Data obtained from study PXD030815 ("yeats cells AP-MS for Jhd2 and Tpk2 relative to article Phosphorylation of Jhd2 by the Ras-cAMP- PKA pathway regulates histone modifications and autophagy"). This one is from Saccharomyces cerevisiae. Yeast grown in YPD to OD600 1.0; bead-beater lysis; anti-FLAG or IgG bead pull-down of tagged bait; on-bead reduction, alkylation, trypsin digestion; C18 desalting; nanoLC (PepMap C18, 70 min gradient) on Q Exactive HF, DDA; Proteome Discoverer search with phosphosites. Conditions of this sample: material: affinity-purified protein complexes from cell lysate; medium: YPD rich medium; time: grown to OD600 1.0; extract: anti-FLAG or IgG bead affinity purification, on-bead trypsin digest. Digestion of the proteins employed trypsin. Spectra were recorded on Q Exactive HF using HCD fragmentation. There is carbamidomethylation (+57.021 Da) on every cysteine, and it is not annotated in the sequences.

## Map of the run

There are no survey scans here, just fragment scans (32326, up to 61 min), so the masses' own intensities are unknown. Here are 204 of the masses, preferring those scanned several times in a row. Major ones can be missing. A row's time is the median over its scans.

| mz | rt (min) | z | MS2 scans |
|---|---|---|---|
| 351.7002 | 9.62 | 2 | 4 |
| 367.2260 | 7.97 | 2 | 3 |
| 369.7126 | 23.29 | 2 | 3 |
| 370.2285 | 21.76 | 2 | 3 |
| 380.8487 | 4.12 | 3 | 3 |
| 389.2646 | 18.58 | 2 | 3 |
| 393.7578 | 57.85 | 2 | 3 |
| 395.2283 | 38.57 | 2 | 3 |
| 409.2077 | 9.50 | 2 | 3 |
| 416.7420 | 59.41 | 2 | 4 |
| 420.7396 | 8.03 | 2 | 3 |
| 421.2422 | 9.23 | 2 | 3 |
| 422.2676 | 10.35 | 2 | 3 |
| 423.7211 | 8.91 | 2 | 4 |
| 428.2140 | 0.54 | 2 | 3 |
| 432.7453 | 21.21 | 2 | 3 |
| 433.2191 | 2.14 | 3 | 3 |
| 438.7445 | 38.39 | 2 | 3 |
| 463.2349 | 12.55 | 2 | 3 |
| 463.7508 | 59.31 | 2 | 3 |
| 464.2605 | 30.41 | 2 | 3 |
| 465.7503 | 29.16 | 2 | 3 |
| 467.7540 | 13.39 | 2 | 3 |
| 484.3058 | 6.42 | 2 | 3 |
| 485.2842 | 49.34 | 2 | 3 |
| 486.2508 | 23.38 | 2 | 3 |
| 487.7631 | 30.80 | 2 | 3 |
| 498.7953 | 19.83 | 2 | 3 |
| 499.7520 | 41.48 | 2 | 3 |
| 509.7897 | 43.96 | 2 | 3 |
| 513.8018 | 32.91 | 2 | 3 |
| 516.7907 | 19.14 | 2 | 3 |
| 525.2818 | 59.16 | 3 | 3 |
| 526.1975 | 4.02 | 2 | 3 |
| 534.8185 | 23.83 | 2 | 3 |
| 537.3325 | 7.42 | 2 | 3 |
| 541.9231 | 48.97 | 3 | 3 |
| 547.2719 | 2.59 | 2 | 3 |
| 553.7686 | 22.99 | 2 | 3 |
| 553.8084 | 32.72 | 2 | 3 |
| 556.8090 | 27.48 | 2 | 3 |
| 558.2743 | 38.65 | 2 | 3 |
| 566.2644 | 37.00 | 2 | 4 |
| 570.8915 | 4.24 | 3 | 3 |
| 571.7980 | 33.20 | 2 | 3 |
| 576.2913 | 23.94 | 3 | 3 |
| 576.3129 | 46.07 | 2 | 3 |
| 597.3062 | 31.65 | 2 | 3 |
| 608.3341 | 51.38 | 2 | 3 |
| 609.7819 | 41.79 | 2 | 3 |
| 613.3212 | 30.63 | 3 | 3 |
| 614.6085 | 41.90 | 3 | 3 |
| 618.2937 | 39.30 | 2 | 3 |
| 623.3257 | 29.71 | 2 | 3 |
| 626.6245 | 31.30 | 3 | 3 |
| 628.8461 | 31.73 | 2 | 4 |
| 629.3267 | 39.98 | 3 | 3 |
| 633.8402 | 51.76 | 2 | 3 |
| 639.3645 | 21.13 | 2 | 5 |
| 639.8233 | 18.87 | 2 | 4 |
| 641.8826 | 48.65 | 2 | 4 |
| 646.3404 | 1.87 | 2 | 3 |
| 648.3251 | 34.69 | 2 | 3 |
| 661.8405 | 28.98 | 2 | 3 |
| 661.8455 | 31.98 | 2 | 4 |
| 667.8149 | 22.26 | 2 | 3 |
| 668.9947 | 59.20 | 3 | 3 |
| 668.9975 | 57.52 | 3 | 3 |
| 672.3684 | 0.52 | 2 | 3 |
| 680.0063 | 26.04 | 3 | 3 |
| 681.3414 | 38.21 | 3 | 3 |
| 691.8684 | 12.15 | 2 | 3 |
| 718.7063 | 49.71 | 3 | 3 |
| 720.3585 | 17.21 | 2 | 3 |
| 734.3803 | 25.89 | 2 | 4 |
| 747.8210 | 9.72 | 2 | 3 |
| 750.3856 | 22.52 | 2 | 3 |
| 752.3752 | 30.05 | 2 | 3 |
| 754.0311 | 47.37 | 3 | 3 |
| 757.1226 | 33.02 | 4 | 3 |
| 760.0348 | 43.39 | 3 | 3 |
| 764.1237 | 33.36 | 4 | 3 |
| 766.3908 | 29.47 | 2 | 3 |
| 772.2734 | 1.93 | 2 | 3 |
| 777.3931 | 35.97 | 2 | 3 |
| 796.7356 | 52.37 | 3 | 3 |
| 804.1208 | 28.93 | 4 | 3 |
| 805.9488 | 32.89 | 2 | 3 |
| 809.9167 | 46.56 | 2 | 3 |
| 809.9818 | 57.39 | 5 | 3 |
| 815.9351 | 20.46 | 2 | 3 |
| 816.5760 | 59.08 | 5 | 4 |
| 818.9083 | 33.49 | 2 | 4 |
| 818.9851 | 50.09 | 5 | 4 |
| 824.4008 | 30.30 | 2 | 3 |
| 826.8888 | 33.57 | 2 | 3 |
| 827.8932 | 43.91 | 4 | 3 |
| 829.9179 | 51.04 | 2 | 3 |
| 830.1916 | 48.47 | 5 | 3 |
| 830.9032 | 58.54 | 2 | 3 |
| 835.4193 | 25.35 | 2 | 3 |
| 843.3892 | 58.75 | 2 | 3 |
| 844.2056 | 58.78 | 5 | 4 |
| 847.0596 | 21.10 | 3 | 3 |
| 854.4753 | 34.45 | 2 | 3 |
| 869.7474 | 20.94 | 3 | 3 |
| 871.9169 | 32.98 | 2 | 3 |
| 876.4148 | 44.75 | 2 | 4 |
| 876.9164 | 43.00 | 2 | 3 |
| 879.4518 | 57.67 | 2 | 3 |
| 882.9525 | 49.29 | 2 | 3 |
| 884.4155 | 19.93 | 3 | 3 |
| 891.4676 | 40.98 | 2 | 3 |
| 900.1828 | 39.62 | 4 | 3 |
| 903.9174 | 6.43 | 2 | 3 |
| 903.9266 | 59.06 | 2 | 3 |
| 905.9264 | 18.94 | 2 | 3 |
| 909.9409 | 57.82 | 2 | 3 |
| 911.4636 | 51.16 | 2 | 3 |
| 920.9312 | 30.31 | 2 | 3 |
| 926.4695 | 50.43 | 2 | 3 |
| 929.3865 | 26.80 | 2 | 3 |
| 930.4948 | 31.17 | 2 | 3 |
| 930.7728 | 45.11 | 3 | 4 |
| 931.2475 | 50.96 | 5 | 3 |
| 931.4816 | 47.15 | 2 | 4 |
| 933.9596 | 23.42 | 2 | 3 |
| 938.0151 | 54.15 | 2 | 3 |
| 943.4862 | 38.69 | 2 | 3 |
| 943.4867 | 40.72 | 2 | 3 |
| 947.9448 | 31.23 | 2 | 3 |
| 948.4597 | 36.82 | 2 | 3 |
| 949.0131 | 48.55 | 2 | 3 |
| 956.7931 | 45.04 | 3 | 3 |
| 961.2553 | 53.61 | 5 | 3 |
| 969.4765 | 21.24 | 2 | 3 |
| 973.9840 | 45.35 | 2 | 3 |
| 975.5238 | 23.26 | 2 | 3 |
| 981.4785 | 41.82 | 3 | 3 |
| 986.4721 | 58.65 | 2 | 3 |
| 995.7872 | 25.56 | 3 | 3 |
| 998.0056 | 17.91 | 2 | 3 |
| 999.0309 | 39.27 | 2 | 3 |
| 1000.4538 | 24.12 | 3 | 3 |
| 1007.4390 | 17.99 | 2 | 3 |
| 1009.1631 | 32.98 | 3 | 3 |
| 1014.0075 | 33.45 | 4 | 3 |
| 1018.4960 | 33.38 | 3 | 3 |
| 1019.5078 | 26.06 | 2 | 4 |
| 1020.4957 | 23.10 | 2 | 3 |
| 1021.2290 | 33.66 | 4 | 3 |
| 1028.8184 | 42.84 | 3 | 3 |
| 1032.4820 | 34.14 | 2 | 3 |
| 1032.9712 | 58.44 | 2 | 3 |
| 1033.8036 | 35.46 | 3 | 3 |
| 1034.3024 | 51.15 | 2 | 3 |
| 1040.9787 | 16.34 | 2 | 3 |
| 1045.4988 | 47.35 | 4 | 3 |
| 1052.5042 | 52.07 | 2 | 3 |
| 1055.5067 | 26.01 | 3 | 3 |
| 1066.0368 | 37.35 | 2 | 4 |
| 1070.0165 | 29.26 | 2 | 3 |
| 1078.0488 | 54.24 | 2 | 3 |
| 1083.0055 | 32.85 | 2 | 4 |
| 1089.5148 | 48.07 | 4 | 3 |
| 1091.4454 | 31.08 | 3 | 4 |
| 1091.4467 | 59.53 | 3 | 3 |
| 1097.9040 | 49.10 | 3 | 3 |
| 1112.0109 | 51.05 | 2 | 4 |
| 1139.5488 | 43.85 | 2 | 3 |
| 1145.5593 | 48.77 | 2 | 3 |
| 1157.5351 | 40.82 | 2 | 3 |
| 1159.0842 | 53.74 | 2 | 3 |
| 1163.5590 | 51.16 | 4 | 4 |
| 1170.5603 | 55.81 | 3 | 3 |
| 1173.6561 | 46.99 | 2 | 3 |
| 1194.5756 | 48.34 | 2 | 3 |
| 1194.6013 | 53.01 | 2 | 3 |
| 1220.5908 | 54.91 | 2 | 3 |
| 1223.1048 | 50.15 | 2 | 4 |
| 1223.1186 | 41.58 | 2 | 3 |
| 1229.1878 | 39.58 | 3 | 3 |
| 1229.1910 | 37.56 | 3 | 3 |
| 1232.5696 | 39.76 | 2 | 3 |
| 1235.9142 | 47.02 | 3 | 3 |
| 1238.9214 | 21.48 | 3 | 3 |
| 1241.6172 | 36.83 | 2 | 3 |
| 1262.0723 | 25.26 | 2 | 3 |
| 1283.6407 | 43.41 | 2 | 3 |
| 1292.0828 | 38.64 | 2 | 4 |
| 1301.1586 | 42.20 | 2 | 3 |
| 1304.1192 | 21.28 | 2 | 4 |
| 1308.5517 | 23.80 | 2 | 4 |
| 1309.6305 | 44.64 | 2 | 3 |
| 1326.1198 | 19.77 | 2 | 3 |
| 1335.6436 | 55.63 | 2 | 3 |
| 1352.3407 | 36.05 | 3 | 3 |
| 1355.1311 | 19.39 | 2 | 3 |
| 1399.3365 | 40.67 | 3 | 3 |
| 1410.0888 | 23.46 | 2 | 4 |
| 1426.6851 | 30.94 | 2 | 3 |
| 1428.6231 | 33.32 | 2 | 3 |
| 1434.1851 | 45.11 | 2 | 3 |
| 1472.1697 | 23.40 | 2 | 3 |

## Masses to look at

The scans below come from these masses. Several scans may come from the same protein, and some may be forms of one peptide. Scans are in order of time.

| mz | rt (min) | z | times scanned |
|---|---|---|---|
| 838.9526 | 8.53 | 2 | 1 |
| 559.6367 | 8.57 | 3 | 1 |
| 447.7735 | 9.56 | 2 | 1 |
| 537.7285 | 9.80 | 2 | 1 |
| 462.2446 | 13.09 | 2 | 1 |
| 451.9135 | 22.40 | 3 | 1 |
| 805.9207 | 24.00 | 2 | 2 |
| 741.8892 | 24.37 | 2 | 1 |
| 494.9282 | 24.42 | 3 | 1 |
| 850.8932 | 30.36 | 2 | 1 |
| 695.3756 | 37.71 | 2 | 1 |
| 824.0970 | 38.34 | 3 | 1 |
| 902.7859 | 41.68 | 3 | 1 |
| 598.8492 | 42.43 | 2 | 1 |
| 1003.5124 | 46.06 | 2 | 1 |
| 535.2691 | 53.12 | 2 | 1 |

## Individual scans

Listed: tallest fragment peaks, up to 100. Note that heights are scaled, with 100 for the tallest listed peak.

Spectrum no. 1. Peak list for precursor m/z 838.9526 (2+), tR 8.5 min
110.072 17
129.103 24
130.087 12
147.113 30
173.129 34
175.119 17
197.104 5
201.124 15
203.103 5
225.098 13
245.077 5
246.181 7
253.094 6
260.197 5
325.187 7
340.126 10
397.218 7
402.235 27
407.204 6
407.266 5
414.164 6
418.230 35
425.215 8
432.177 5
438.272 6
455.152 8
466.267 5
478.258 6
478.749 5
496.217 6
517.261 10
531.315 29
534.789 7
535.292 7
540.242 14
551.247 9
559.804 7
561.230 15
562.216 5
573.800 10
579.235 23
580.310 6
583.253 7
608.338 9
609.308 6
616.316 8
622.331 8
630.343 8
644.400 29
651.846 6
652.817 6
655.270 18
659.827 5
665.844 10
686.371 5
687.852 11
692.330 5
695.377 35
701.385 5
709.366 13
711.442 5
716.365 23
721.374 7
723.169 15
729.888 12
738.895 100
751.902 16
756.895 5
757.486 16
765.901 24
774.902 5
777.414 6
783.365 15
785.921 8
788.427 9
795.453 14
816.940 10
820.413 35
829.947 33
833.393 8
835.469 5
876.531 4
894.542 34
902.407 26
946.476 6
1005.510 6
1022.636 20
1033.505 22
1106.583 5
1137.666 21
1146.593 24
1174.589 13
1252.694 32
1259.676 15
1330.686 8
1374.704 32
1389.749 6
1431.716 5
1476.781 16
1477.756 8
Ions assigned:
- y13(2+), 738.895
- y12(2+), 695.377
- y4, 418.230
- a2, 173.129
- y8, 894.542
- precursor-H2O(2+), 829.947
- b12, 1374.704
- y11, 1252.694
- y1, 147.113
- y5, 531.315
- y6, 644.400
- b8-H2O, 902.407
- b14(2+), 765.901
- y1-H2O, 129.103
- b10, 1146.593
- b13(2+), 716.365
- b9, 1033.505
- y10, 1137.666
- y9, 1022.636
- b6, 655.270
- imm(H), 110.072
- y7, 757.486
- y13, 1476.781
- b7, 783.365
- b11, 1259.676
- b2, 201.124
- b5, 540.242
- int SH, 225.098
- y13-H2O(2+), 729.888
- y1-NH3, 130.087
- b12(2+), 687.852
- int SHD, 340.126
- b9(2+), 517.261
- b10(2+), 573.800
- y14(2+), 788.427
- b4, 425.215
- int SHDD, 455.152
- b11(2+), 630.343
- a4, 397.218
- y2, 246.181
- int HDDK, 496.217
- int HD, 253.094
- b4-H2O, 407.204
- a9, 1005.510
- y12, 1389.749
- b13, 1431.716
- y12-H2O(2+), 686.371
- int SH-CO, 197.104
- b14-H2O(2+), 756.895
- y8-H2O, 876.531
Peptide: TVSHDDKHIIIDGVK (99%)
Source protein: Glyceraldehyde-3-phosphate dehydrogenase 1 (TDH1, P00360)

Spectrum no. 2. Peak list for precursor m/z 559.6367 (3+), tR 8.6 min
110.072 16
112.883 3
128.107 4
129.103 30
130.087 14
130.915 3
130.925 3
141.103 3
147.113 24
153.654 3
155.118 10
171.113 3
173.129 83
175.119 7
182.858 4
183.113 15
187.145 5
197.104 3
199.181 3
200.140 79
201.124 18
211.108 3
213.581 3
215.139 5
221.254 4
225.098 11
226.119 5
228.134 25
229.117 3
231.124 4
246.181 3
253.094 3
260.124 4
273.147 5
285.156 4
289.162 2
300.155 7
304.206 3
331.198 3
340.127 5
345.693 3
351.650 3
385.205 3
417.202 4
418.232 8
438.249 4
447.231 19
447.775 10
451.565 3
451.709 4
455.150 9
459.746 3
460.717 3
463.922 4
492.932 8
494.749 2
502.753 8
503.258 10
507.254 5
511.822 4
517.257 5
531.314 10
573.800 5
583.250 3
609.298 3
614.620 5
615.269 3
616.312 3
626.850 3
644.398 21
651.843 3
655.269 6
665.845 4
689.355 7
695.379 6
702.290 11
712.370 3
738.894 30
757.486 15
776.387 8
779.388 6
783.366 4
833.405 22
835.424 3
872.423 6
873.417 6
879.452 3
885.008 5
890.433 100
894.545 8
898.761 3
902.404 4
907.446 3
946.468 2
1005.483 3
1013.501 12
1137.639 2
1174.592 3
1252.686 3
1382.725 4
The same neutral mass as scan 1, at another charge and at about the same time. The peaks in common include that scan's y4, y5, y6, y7, y8, y11, y12(2+) and y13(2+).
Ions assigned:
- a2, 173.129
- y1-H2O, 129.103
- y13(2+), 738.894
- y1, 147.113
- y6, 644.398
- b2, 201.124
- imm(H), 110.072
- y7, 757.486
- b2-H2O, 183.113
- y1-NH3, 130.087
- y5, 531.314
- y8(2+), 447.775
- int SHDD, 455.150
- y13(3+), 492.932
- y8, 894.545
- y4, 418.232
- y12(2+), 695.379
- b6, 655.269
- b9(2+), 517.257
- int SHD, 340.127
- b10(2+), 573.800
- y9(2+), 511.822
- b8-H2O(2+), 451.709
- y12(3+), 463.922
- b7, 783.366
- y11(2+), 626.850
- y11, 1252.686
- b8(2+), 460.717
- y2, 246.181
Peptide: TVSHDDKHIIIDGVK (99%)
Source protein: Glyceraldehyde-3-phosphate dehydrogenase 1 (TDH1, P00360)

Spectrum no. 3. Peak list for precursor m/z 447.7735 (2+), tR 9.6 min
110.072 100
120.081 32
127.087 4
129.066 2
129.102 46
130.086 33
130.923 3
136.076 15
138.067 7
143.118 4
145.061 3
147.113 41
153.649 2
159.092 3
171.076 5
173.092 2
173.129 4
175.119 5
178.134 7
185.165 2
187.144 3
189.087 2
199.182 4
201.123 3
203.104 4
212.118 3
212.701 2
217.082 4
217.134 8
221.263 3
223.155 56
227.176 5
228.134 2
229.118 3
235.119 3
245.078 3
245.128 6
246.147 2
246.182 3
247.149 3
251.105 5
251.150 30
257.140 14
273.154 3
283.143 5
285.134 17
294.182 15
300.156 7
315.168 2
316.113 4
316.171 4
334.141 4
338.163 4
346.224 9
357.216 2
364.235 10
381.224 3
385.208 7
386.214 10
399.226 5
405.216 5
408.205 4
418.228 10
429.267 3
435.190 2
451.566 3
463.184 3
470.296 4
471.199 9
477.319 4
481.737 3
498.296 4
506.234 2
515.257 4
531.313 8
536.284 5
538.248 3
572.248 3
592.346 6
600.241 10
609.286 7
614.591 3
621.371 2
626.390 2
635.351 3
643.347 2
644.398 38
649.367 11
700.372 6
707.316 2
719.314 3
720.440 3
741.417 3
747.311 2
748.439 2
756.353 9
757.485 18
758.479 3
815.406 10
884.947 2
Against scan 2, this peptide measures about 782.36 Da lighter. Recurring here: that scan's y1, y2, y4, y5, y6 and y7.
Ions assigned:
- imm(H), 110.072
- a2, 223.155
- y1-H2O, 129.102
- y1, 147.113
- y6, 644.398
- y1-NH3, 130.086
- b2, 251.150
- y7, 757.485
- b6, 649.367
- b3, 364.235
- y4, 418.228
- b3-H2O, 346.224
- y5, 531.313
- int IDGV, 385.208
- b5, 592.346
- int IIDG, 399.226
- int II, 227.176
- int II-CO, 199.182
- b4, 477.319
- y2, 246.182
- int ID-CO, 201.123
- a7, 720.440
- int ID, 229.118
- a6, 621.371
- b7, 748.439
- y6-H2O, 626.390
Peptide: HIIIDGVK (99%)
Source protein: Glyceraldehyde-3-phosphate dehydrogenase 1 (TDH1, P00360)

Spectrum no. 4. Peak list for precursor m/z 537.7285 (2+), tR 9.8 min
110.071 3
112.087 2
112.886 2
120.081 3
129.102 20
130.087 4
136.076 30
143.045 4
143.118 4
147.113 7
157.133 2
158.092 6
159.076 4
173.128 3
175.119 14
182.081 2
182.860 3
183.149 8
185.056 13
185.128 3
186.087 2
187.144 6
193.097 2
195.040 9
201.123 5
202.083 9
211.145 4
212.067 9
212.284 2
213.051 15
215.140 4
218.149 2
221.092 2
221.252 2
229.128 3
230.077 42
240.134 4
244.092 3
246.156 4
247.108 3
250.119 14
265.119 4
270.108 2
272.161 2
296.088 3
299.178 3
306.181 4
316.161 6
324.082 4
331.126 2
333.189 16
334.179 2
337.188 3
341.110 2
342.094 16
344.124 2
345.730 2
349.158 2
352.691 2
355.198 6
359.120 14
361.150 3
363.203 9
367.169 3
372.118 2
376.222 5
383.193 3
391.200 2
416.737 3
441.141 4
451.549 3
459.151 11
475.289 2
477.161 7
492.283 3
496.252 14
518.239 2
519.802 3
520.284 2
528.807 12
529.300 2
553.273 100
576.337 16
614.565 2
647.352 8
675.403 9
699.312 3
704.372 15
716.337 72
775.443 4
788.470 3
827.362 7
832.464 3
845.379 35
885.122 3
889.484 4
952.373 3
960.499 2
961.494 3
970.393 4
Ions assigned:
- y5, 553.273
- y6, 716.337
- b2, 230.077
- y7, 845.379
- imm(Y), 136.076
- b3-NH3, 342.094
- y3, 333.189
- b2-NH3, 213.051
- y4, 496.252
- y1, 175.119
- b3, 359.120
- b2-H2O, 212.067
- a2, 202.083
- y7-H2O, 827.362
- y1-NH3, 158.092
- y3-NH3, 316.161
- y2, 246.156
- int SA, 159.076
- y6-NH3, 699.312
- y2-NH3, 229.128
- int NE, 244.092
- b3-H2O, 341.110
- int YG-CO, 193.097
- int YG, 221.092
- a3, 331.126
- imm(R-NH3), 112.087
Peptide: DNEYGYSAR (99%)
Source protein: Glyceraldehyde-3-phosphate dehydrogenase 1 (TDH1, P00360)

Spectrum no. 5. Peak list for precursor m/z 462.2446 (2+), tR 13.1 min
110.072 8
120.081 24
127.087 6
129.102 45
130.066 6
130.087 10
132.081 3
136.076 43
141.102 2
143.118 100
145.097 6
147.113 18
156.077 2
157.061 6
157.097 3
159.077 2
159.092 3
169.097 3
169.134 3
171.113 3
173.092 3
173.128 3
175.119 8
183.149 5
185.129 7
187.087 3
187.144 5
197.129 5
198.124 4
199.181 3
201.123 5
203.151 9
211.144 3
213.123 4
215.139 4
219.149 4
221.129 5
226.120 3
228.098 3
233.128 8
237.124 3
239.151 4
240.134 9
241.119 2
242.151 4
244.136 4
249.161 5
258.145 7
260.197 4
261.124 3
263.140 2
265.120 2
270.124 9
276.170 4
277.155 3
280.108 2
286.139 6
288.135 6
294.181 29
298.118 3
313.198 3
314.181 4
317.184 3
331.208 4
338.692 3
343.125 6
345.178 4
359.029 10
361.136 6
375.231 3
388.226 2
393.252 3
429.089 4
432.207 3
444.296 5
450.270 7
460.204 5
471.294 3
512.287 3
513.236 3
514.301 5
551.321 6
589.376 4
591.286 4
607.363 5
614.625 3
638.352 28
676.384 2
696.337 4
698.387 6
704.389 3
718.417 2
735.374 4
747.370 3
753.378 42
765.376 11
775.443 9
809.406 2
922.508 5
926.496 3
Ions assigned:
- a2, 143.118
- y1-H2O, 129.102
- y7, 753.378
- y2, 294.181
- y6, 638.352
- imm(F), 120.081
- y1, 147.113
- y1-NH3, 130.087
- y4, 450.270
- a3, 258.145
- y5, 551.321
- int DSTG, 361.136
- b3, 286.139
- y7-H2O, 735.374
- y2-H2O, 276.170
- int STGV, 345.178
- y2-NH3, 277.155
- b6-H2O, 513.236
- y3, 393.252
- b2, 171.113
Peptide: AVDSTGVFK (99%)
Source protein: Glyceraldehyde-3-phosphate dehydrogenase 1 (TDH1, P00360)

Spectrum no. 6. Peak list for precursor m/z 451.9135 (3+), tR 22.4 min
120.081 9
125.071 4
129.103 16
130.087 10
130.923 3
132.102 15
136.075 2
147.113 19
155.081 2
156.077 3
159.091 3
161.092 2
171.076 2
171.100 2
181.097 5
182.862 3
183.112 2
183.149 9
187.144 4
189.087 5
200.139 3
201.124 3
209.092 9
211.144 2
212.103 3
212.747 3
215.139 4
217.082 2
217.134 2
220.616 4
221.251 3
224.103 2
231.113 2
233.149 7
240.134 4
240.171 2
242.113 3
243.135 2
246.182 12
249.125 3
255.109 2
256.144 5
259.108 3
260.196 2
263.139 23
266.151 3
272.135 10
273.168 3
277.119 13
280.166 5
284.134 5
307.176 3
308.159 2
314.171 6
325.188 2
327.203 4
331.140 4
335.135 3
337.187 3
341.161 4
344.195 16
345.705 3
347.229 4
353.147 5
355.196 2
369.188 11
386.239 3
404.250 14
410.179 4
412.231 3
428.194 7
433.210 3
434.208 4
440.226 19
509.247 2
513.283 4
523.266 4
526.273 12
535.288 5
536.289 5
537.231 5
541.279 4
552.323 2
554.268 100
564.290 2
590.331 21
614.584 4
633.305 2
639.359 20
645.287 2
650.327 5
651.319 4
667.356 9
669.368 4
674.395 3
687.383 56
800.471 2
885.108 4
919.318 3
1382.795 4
Ions assigned:
- b5, 554.268
- y6, 687.383
- y5, 590.331
- a6, 639.359
- y1, 147.113
- b4, 440.226
- y1-H2O, 129.103
- y6(2+), 344.195
- y4, 404.250
- a5, 526.273
- b3, 369.188
- b2, 272.135
- y1-NH3, 130.087
- int LP-CO, 183.149
- b6, 667.356
- int PWGS, 428.194
- b6-NH3, 650.327
- y6-H2O, 669.368
- int PWG, 341.161
- b4(2+), 220.616
- y3, 347.229
- int WGS, 331.140
- int PWGSL, 541.279
- a4, 412.231
- y4-H2O, 386.239
- int SL, 201.124
- imm(W), 159.091
- b4-NH3(2+), 212.103
- int LP, 211.144
- int NLP, 325.188
- y2, 260.196
- y7, 800.471
- b2-NH3, 255.109
- int SL-H2O, 183.112
Peptide: RDPANLPWGSLK (99%)
Source protein: Glyceraldehyde-3-phosphate dehydrogenase 1 (TDH1, P00360)

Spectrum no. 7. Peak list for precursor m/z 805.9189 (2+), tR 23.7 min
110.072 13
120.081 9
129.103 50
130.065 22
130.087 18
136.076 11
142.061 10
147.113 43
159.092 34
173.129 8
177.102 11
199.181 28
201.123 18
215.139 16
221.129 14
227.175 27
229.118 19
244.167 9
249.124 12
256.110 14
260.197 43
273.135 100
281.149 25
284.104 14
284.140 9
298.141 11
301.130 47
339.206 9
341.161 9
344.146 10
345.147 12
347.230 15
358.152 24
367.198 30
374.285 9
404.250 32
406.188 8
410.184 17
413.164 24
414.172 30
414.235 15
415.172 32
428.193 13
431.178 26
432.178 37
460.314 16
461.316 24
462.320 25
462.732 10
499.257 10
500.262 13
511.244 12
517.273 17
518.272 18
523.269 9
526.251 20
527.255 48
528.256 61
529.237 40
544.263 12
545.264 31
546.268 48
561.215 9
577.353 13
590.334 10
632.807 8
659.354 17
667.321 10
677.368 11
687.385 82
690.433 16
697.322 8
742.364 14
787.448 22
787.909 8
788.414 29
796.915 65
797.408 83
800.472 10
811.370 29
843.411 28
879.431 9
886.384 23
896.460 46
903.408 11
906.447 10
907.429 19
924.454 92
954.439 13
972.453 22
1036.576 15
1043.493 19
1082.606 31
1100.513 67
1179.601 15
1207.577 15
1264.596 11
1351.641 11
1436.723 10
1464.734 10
Against scan 6, the neutral mass is about 257.10 Da heavier. Recurring here: that scan's y1, y2, y3, y4, y5, y6 and y7. Moved by the same mass: scan 6's b2 to 529.237 (b4 here), b4 to 697.322 (b6 here), b5 to 811.370 (b7 here), b6 to 924.454 (b8 here).
Ions assigned:
- b8, 924.454
- precursor-NH3(2+), 797.408
- y6, 687.385
- precursor-H2O(2+), 796.915
- y1-H2O, 129.103
- a8, 896.460
- y1, 147.113
- y2, 260.197
- b4, 529.237
- imm(W), 159.092
- y4, 404.250
- y10, 1082.606
- b7, 811.370
- b8-NH3, 907.429
- y1-NH3, 130.087
- b10, 1207.577
- y3, 347.230
- int PWGS, 428.193
- y12(2+), 677.368
- b12, 1351.641
- b11, 1264.596
- y5, 590.334
- y7, 800.472
- a13, 1436.723
- b8-H2O, 906.447
- b13, 1464.734
- b12-H2O(2+), 667.321
- b8(2+), 462.732
- int PWG, 341.161
- b11(2+), 632.807
- b7(2+), 406.188
- b6, 697.322
Peptide: QERDPANLPWGSLK (99%)
Source protein: Glyceraldehyde-3-phosphate dehydrogenase 1 (TDH1, P00360)

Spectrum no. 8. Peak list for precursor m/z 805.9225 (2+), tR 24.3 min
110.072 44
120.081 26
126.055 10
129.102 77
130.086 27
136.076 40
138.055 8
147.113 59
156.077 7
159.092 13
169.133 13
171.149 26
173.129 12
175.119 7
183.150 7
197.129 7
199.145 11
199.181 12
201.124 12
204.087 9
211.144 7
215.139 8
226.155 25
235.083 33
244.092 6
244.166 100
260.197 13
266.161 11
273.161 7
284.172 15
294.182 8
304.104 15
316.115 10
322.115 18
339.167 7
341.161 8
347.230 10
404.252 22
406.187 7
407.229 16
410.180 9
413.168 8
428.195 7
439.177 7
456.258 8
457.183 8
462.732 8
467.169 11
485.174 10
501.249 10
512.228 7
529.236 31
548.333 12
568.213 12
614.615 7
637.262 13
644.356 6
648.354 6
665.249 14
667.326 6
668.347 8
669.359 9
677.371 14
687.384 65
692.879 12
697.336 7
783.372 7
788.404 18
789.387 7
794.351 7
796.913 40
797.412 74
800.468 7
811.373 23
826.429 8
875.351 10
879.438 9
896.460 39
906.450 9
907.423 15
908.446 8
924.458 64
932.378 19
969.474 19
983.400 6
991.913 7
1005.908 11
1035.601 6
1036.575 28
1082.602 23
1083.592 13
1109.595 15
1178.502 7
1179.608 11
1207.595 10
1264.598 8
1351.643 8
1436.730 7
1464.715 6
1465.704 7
The same precursor as scan 7. The peaks in common include that scan's y1, y2, y3, y4, y6, y7, y10 and y12(2+).
Ions assigned:
- y1-H2O, 129.102
- precursor-NH3(2+), 797.412
- y6, 687.384
- b8, 924.458
- y1, 147.113
- precursor-H2O(2+), 796.913
- a8, 896.460
- b4, 529.236
- y1-NH3, 130.086
- y10, 1082.602
- b7, 811.373
- y4, 404.252
- b8-NH3, 907.423
- y12(2+), 677.371
- y2, 260.197
- imm(W), 159.092
- y11-H2O, 1179.608
- y3, 347.230
- b10, 1207.595
- b8-H2O, 906.450
- int PWG, 341.161
- b8(2+), 462.732
- b12, 1351.643
- b11, 1264.598
- int PWGS, 428.195
- b7(2+), 406.187
- a13, 1436.730
- y7, 800.468
- a7, 783.372
- b7-NH3, 794.351
- b6, 697.336
- b13, 1464.715
- b12-H2O(2+), 667.326
Peptide: QERDPANLPWGSLK (90%)
Source protein: Glyceraldehyde-3-phosphate dehydrogenase 1 (TDH1, P00360)

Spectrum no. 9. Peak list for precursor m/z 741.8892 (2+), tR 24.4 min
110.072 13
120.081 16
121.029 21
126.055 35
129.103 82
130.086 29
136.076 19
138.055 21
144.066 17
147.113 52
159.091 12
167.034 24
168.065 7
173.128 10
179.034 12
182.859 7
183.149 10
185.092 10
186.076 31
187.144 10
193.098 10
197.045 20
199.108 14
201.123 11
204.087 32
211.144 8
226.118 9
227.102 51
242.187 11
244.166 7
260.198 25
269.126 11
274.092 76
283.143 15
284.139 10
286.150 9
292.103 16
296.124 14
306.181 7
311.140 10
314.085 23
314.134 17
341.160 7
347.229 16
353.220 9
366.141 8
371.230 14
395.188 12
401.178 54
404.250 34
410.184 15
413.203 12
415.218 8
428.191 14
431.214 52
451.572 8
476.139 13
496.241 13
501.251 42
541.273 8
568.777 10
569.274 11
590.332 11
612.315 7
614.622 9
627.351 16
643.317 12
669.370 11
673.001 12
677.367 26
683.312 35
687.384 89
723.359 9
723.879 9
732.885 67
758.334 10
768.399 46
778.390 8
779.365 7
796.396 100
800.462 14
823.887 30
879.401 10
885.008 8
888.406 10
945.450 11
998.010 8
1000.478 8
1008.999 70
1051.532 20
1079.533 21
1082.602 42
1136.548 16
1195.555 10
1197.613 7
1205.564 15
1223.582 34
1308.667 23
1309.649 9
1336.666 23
Against scan 7, the neutral mass is about 128.06 Da lighter. Shared peaks include that scan's y2, y3, y4, y5, y6, y7, y10 and y12(2+). Moved by the same mass: scan 7's b4 to 401.178 (b3 here), b6 to 569.274 (b5 here), b7 to 683.312 (b6 here), b8 to 796.396 (b7 here), b10 to 1079.533 (b9 here).
Ions assigned:
- b7, 796.396
- y6, 687.384
- y1-H2O, 129.103
- precursor-H2O(2+), 732.885
- b3, 401.178
- y1, 147.113
- a7, 768.399
- y10, 1082.602
- b6, 683.312
- b11, 1223.582
- y4, 404.250
- y1-NH3, 130.086
- y12(2+), 677.367
- y2, 260.198
- a12, 1308.667
- b12, 1336.666
- b9, 1079.533
- a9, 1051.532
- y3, 347.229
- b10, 1136.548
- b11-H2O, 1205.564
- int PWGS, 428.191
- y7, 800.462
- imm(W), 159.091
- y2-H2O, 242.187
- b2-NH3, 269.126
- b5, 569.274
- y5, 590.332
- y6-H2O, 669.370
- b10(2+), 568.777
- b2, 286.150
- b7-H2O, 778.390
- a5, 541.273
- int PWG, 341.160
- b7-NH3, 779.365
Peptide: ERDPANLPWGSLK (99%)
Source protein: Glyceraldehyde-3-phosphate dehydrogenase 1 (TDH1, P00360)

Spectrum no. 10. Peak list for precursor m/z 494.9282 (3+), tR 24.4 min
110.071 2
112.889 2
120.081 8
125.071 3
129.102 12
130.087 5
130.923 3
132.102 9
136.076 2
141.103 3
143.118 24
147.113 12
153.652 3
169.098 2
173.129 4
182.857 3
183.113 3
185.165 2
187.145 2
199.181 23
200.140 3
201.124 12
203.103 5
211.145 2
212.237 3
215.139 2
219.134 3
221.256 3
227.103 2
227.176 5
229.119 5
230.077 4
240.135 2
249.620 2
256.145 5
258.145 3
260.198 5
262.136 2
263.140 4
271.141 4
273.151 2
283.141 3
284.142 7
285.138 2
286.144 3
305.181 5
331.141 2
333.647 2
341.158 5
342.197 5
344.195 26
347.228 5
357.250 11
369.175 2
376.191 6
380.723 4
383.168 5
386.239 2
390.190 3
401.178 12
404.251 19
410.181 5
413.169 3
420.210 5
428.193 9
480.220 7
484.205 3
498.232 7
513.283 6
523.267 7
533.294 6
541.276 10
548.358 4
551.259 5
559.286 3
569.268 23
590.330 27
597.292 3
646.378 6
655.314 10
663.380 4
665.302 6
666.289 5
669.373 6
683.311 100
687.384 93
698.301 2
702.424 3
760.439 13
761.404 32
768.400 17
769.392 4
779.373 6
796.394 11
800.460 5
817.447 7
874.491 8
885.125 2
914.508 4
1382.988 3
Same neutral mass as scan 9, in a different charge state and at about the same time. Recurring here: scan 9's b7, y1, y2, y3, y4, y5, y6 and y7.
Ions assigned:
- b6, 683.311
- y6, 687.384
- y5, 590.330
- y6(2+), 344.195
- b5, 569.268
- y4, 404.251
- a7, 768.400
- y1-H2O, 129.102
- b3, 401.178
- y1, 147.113
- int SL, 201.124
- b7, 796.394
- a5, 541.276
- a6, 655.314
- int PWGS, 428.193
- int PW, 284.142
- b4, 498.232
- b4-H2O, 480.220
- y10-NH3(2+), 533.294
- y6-H2O, 669.373
- b6-H2O, 665.302
- b7-NH3, 779.373
- y7, 800.460
- y1-NH3, 130.087
- b5-H2O, 551.259
- int PWG, 341.158
- b6-NH3, 666.289
- int PW-CO, 256.145
- b3-H2O, 383.168
- y2, 260.198
- y3, 347.228
- int SL-CO, 173.129
- y8, 914.508
- int GSL, 258.145
- b7-NH3(2+), 390.190
- int PAN, 283.141
- int SL-H2O, 183.113
- int PA-CO, 141.103
- int WGS, 331.141
- int PA, 169.098
- int LP, 211.145
- b4(2+), 249.620
- b6-NH3(2+), 333.647
- y4-H2O, 386.239
- int GSL-H2O, 240.135
- b5(2+), 285.138
Peptide: ERDPANLPWGSLK (99%)
Source protein: Glyceraldehyde-3-phosphate dehydrogenase 1 (TDH1, P00360)

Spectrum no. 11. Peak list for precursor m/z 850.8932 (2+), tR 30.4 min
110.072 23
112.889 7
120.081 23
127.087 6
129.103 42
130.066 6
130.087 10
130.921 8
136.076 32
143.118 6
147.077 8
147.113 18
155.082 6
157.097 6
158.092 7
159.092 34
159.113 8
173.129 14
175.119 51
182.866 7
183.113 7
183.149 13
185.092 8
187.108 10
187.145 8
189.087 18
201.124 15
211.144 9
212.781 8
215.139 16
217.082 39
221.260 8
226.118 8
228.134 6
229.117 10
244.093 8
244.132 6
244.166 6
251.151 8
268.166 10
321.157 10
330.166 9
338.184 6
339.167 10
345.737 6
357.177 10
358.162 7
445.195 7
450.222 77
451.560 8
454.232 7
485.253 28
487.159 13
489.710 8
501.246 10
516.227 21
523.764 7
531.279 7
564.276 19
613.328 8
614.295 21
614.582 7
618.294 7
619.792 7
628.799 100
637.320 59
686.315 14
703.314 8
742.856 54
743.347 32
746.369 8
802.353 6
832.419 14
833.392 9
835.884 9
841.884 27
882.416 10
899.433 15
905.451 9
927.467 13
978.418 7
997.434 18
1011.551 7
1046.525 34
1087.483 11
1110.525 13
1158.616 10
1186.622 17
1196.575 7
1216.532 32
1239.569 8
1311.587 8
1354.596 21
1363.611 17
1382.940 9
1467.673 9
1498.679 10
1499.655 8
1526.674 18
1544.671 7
Ions assigned:
- y9(2+), 628.799
- y6(2+), 450.222
- y11(2+), 742.856
- y1, 175.119
- b2, 217.082
- y5, 743.347
- imm(Y), 136.076
- b10, 1216.532
- y3, 485.253
- precursor-H2O(2+), 841.884
- imm(F), 120.081
- y4, 614.295
- y10-NH3, 1354.596
- y8(2+), 564.276
- b12, 1526.674
- y7-NH3, 997.434
- a2, 189.087
- b11, 1363.611
- y6, 899.433
- int LD-CO, 201.124
- y10(2+), 686.315
- y8-NH3, 1110.525
- b9, 1087.483
- int LD, 229.117
- a12, 1498.679
- y2-NH3, 321.157
- y6-NH3, 882.416
- b3, 330.166
- y11-NH3, 1467.673
- y9-NH3, 1239.569
- y9-H2O(2+), 619.792
- b4, 445.195
- int ELD, 358.162
- y1-NH3, 158.092
- y2, 338.184
- b7, 802.353
Peptide: SELDELDREEFYR (99%)
Source protein: V-type proton ATPase subunit D (VMA8, P32610)

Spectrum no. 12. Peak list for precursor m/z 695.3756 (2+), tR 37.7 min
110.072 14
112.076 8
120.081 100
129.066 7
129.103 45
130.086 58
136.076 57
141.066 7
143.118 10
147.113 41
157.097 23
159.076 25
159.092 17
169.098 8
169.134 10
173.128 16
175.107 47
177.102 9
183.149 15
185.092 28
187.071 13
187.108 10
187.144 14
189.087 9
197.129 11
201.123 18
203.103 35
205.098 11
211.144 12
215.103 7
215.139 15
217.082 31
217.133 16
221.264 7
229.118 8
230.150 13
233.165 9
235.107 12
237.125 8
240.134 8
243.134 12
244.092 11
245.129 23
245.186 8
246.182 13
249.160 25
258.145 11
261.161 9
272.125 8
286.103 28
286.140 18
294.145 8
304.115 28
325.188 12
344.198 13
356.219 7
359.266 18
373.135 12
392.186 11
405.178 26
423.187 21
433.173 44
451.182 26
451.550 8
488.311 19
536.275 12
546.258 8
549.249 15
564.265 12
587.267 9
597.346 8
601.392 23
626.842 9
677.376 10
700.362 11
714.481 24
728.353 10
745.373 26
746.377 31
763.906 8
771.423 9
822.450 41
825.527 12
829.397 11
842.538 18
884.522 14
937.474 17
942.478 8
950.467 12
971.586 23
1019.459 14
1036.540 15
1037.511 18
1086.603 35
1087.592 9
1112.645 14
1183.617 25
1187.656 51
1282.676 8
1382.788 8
Ions assigned:
- y1-NH3, 130.086
- y10, 1187.656
- a2, 175.107
- y1-H2O, 129.103
- y1, 147.113
- y9, 1086.603
- b2, 203.103
- b2-H2O, 185.092
- y6, 714.481
- y8, 971.586
- y5, 601.392
- y4, 488.311
- b3-H2O, 286.140
- y7, 842.538
- y3, 359.266
- y2, 246.182
- int DEQ, 373.135
- int LLE, 356.219
Peptide: TTTDEQLLELVK (99%)
Source protein: Enoyl-[acyl-carrier-protein] reductase, mitochondrial (ETR1, P38071)

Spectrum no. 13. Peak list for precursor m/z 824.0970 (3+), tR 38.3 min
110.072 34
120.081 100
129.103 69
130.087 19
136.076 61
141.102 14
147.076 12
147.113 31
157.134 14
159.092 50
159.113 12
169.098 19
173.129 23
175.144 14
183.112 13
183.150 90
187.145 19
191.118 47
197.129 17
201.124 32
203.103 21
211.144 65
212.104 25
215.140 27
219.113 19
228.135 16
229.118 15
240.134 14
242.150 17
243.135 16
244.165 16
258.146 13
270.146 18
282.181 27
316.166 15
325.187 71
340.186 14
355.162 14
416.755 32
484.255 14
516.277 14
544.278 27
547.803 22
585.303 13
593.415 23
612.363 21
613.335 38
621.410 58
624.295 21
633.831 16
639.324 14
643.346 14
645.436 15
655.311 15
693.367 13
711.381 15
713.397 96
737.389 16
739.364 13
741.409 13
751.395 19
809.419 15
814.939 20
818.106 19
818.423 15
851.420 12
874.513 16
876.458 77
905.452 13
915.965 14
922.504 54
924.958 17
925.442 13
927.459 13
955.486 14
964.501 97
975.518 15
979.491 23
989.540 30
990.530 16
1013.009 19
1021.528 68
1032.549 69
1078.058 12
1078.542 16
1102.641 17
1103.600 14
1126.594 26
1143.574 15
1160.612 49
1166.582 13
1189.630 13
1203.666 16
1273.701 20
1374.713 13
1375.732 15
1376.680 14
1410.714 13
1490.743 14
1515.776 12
Ions assigned:
- imm(F), 120.081
- y17(2+), 964.501
- y6, 713.397
- y7, 876.458
- int PIN, 325.187
- y9, 1032.549
- y1-H2O, 129.103
- y18(2+), 1021.528
- imm(Y), 136.076
- y10, 1160.612
- a2, 191.118
- y1, 147.113
- y20(2+), 1126.594
- int PINPSD, 624.295
- y14(2+), 814.939
- y11, 1273.701
- y20(3+), 751.395
- y1-NH3, 130.087
- y18-NH3(2+), 1013.009
- precursor-H2O(3+), 818.106
- b2, 219.113
- precursor-NH3(3+), 818.423
- y8, 975.518
- b3, 316.166
- y10-NH3, 1143.574
- y16(2+), 915.965
- int NQLQ, 484.255
- b9, 955.486
- y2-H2O, 258.146
- y13, 1515.776
- y19(2+), 1078.058
Peptide: AFPINPSDINQLQGVYPSRPEK (99%)
Source protein: Enoyl-[acyl-carrier-protein] reductase, mitochondrial (ETR1, P38071)

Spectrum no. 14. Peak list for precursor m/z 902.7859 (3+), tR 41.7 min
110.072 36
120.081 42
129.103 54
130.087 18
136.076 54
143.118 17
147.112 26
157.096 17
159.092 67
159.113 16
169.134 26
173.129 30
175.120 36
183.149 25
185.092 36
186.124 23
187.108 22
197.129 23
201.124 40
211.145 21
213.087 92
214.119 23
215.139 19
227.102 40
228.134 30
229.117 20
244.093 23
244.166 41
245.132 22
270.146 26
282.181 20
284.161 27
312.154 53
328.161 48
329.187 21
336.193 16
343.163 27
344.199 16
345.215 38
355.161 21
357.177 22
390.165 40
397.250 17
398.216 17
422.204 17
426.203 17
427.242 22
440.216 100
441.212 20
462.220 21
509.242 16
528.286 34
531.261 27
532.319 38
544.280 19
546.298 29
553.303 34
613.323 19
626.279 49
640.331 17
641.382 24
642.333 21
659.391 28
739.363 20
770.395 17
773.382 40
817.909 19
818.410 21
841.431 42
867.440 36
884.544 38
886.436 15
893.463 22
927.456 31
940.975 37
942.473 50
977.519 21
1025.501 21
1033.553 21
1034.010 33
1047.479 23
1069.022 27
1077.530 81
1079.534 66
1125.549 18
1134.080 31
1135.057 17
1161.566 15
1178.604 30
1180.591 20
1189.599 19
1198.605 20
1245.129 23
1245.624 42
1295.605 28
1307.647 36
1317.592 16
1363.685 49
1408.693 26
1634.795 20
Ions assigned:
- b4, 440.216
- b2, 213.087
- y18(2+), 1077.530
- imm(W), 159.092
- y9, 1079.534
- b3, 312.154
- y8, 942.473
- int VNN, 328.161
- imm(F), 120.081
- y7, 841.431
- int IS, 201.124
- y16(2+), 940.975
- imm(H), 110.072
- y1, 175.120
- y11, 1307.647
- y15(2+), 867.440
- a2, 185.092
- b5, 553.303
- y17(2+), 1034.010
- y19(2+), 1134.080
- y10, 1178.604
- int IS-CO, 173.129
- int VQ, 228.134
- y18-NH3(2+), 1069.022
- int DVQ, 343.163
- y9-H2O(2+), 531.261
- a3, 284.161
- int VN, 214.119
- int VN-CO, 186.124
- y5, 642.333
- y14(2+)+i, 818.410
- y17-NH3(2+), 1025.501
- y14, 1634.795
- int VE, 229.117
- y20-NH3(2+), 1189.599
- y14(2+), 817.909
- y19-NH3(2+), 1125.549
- y6, 770.395
- b6, 640.331
- b4-H2O, 422.204
- y10-NH3, 1161.566
Peptide: PDVQISWFVNNVEVHTAQTQTHR (99%)

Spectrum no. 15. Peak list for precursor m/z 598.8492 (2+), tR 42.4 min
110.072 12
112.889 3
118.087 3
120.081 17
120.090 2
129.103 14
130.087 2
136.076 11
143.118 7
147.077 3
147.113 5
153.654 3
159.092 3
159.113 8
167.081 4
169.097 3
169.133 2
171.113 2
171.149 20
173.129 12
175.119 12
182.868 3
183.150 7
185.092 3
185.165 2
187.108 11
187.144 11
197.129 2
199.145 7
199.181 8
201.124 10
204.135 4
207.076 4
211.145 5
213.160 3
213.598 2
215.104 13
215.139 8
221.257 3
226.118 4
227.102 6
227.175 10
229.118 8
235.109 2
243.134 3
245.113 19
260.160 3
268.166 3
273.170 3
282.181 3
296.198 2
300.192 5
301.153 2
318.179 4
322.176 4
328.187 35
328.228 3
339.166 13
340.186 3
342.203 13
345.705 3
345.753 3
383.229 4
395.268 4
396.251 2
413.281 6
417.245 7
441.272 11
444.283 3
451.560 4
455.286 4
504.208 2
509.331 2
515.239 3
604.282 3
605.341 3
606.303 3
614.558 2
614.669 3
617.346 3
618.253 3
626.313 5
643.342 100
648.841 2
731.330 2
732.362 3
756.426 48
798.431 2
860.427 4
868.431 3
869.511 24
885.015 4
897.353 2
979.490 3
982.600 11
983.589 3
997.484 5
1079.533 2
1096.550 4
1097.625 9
Ions assigned:
- y5, 643.342
- y6, 756.426
- b3, 328.187
- y7, 869.511
- int DLL, 342.203
- b2, 215.104
- y1, 175.119
- b4, 441.272
- a2, 187.108
- y8, 982.600
- int DL-CO, 201.124
- int LL, 227.175
- y9, 1097.625
- int LL-CO, 199.181
- int EL-CO, 215.139
- int DL, 229.118
- int LP-CO, 183.150
- y3, 417.245
- int PE, 227.102
- a3, 300.192
- int LP, 211.145
- y5-NH3, 626.313
- int DLLL, 455.286
- y5(2+), 322.176
- int LPE, 340.186
- int EL, 243.134
Peptide: VDLLLPELER (99%)
Source protein: eIF-2-alpha kinase activator GCN1 (GCN1, P33892)

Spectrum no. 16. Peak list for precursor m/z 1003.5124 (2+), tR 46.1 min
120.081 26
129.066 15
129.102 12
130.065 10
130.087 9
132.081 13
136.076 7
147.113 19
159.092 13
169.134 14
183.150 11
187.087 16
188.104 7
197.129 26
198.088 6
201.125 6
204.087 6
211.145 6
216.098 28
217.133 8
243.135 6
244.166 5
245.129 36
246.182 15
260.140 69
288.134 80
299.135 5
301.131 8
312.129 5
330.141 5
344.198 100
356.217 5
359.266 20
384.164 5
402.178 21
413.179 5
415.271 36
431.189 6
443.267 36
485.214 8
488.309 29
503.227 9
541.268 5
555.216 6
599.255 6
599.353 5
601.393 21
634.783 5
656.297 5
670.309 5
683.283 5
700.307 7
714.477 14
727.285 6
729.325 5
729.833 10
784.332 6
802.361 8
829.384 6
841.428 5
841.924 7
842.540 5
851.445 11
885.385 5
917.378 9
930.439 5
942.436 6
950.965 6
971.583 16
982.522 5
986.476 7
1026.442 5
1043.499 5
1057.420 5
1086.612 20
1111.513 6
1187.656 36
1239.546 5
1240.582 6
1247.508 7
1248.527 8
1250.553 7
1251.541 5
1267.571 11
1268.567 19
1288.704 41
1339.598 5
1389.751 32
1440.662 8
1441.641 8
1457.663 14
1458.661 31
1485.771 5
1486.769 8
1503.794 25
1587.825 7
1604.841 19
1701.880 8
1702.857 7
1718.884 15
Relative to scan 12, this peptide measures about 616.27 Da heavier. The peaks in common include that scan's y3, y4, y5, y6, y7, y8, y9 and y10.
Ions assigned:
- b2, 288.134
- a2, 260.140
- y11, 1288.704
- y10, 1187.656
- y12, 1389.751
- y4, 488.309
- int NT, 216.098
- y13, 1503.794
- y5, 601.393
- b3, 402.178
- y9, 1086.612
- y3, 359.266
- y1, 147.113
- y14, 1604.841
- y8, 971.583
- y15, 1718.884
- y2, 246.182
- y6, 714.477
- imm(W), 159.092
- y1-H2O, 129.102
- b4, 503.227
- y1-NH3, 130.087
- y13-NH3, 1486.769
- b4-H2O, 485.214
- int WN, 301.131
- int NT-CO, 188.104
- y14-NH3, 1587.825
- b6-H2O, 700.307
- int LE, 243.135
- b5-H2O, 599.255
- int NT-H2O, 198.088
- int NTNT, 431.189
- int NTN-H2O, 312.129
- y7, 842.540
- y13-H2O, 1485.771
- int NTN, 330.141
- b3-H2O, 384.164
- int LLE, 356.217
Peptide: TWNTNTTTDEQLLELVK (90%)
Source protein: Enoyl-[acyl-carrier-protein] reductase, mitochondrial (ETR1, P38071)

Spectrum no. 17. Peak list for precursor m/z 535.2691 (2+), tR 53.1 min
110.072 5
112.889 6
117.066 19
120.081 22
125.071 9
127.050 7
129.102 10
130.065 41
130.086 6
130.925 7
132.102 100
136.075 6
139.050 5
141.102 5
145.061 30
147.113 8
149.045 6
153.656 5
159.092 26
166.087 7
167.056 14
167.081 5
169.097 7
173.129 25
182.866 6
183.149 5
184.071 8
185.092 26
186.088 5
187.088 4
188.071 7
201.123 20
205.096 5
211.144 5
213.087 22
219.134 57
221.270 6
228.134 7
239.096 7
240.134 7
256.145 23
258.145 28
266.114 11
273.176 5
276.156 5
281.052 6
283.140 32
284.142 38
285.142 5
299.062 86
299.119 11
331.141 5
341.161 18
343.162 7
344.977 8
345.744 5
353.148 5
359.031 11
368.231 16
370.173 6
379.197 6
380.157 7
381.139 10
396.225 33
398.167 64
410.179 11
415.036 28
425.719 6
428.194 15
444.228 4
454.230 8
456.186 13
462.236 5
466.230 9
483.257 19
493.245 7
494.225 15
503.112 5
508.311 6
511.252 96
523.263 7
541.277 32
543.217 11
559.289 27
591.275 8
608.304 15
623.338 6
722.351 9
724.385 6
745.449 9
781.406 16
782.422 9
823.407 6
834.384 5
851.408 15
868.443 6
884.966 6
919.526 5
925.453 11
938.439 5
Ions assigned:
- y1, 132.102
- b5, 511.252
- b4, 398.167
- y2, 219.134
- int PW, 284.142
- int PANL, 396.225
- y5-H2O, 541.277
- int PAN, 283.140
- int GS, 145.061
- y3-H2O, 258.145
- y5, 559.289
- a2, 185.092
- imm(W), 159.092
- int PW-CO, 256.145
- b2, 213.087
- y2-H2O, 201.123
- int GS-CO, 117.066
- a5, 483.257
- int PWG, 341.161
- b5-NH3, 494.225
- int PWGS, 428.194
- b6, 608.304
- b8, 851.408
- b3-H2O, 266.114
- b4-NH3, 381.139
- b6-NH3, 591.275
- int PA, 169.097
- int NL, 228.134
- b4-H2O, 380.157
- int GS-H2O, 127.050
- b5-H2O, 493.245
- a4, 370.173
- a8, 823.407
- int LP, 211.144
- b9, 938.439
- int AN, 186.088
- int WGS, 331.141
- int PA-CO, 141.102
- y3, 276.156
- b8-NH3, 834.384
- int LP-CO, 183.149
- y4, 462.236
- y4-H2O, 444.228
Peptide: DPANLPWGSL (99%)
Source protein: Glyceraldehyde-3-phosphate dehydrogenase 1 (TDH1, P00360)

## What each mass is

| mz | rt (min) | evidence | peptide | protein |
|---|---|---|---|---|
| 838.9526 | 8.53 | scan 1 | TVSHDDKHIIIDGVK | TDH1 |
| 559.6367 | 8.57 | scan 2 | TVSHDDKHIIIDGVK | TDH1 |
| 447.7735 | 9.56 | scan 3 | HIIIDGVK | TDH1 |
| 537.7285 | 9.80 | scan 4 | DNEYGYSAR | TDH1 |
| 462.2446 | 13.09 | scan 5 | AVDSTGVFK | TDH1 |
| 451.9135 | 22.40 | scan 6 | RDPANLPWGSLK | TDH1 |
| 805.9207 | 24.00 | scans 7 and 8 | QERDPANLPWGSLK | TDH1 |
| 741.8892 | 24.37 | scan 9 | ERDPANLPWGSLK | TDH1 |
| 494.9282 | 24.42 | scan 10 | ERDPANLPWGSLK | TDH1 |
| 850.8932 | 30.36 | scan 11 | SELDELDREEFYR | VMA8 |
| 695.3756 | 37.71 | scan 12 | TTTDEQLLELVK | ETR1 |
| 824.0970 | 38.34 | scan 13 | AFPINPSDINQLQGVYPSRPEK | ETR1 |
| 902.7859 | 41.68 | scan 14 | PDVQISWFVNNVEVHTAQTQTHR | - |
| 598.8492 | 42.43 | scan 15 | VDLLLPELER | GCN1 |
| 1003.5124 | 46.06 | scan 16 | TWNTNTTTDEQLLELVK | ETR1 |
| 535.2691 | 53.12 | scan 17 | DPANLPWGSL | TDH1 |

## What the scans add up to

- Scans 1, 2, 3, 4, 5, 6, 7, 8, 9, 10 and 17: 8 peptides of Glyceraldehyde-3-phosphate dehydrogenase 1 (TDH1, P00360). These scans cover residues 57-71, 76-89, 93-101 and 313-321 of its 332 residues.
- Scans 12, 13 and 16: 3 peptides of Enoyl-[acyl-carrier-protein] reductase, mitochondrial (ETR1, P38071). These scans cover residues 58-79 and 348-364 of its 380 residues.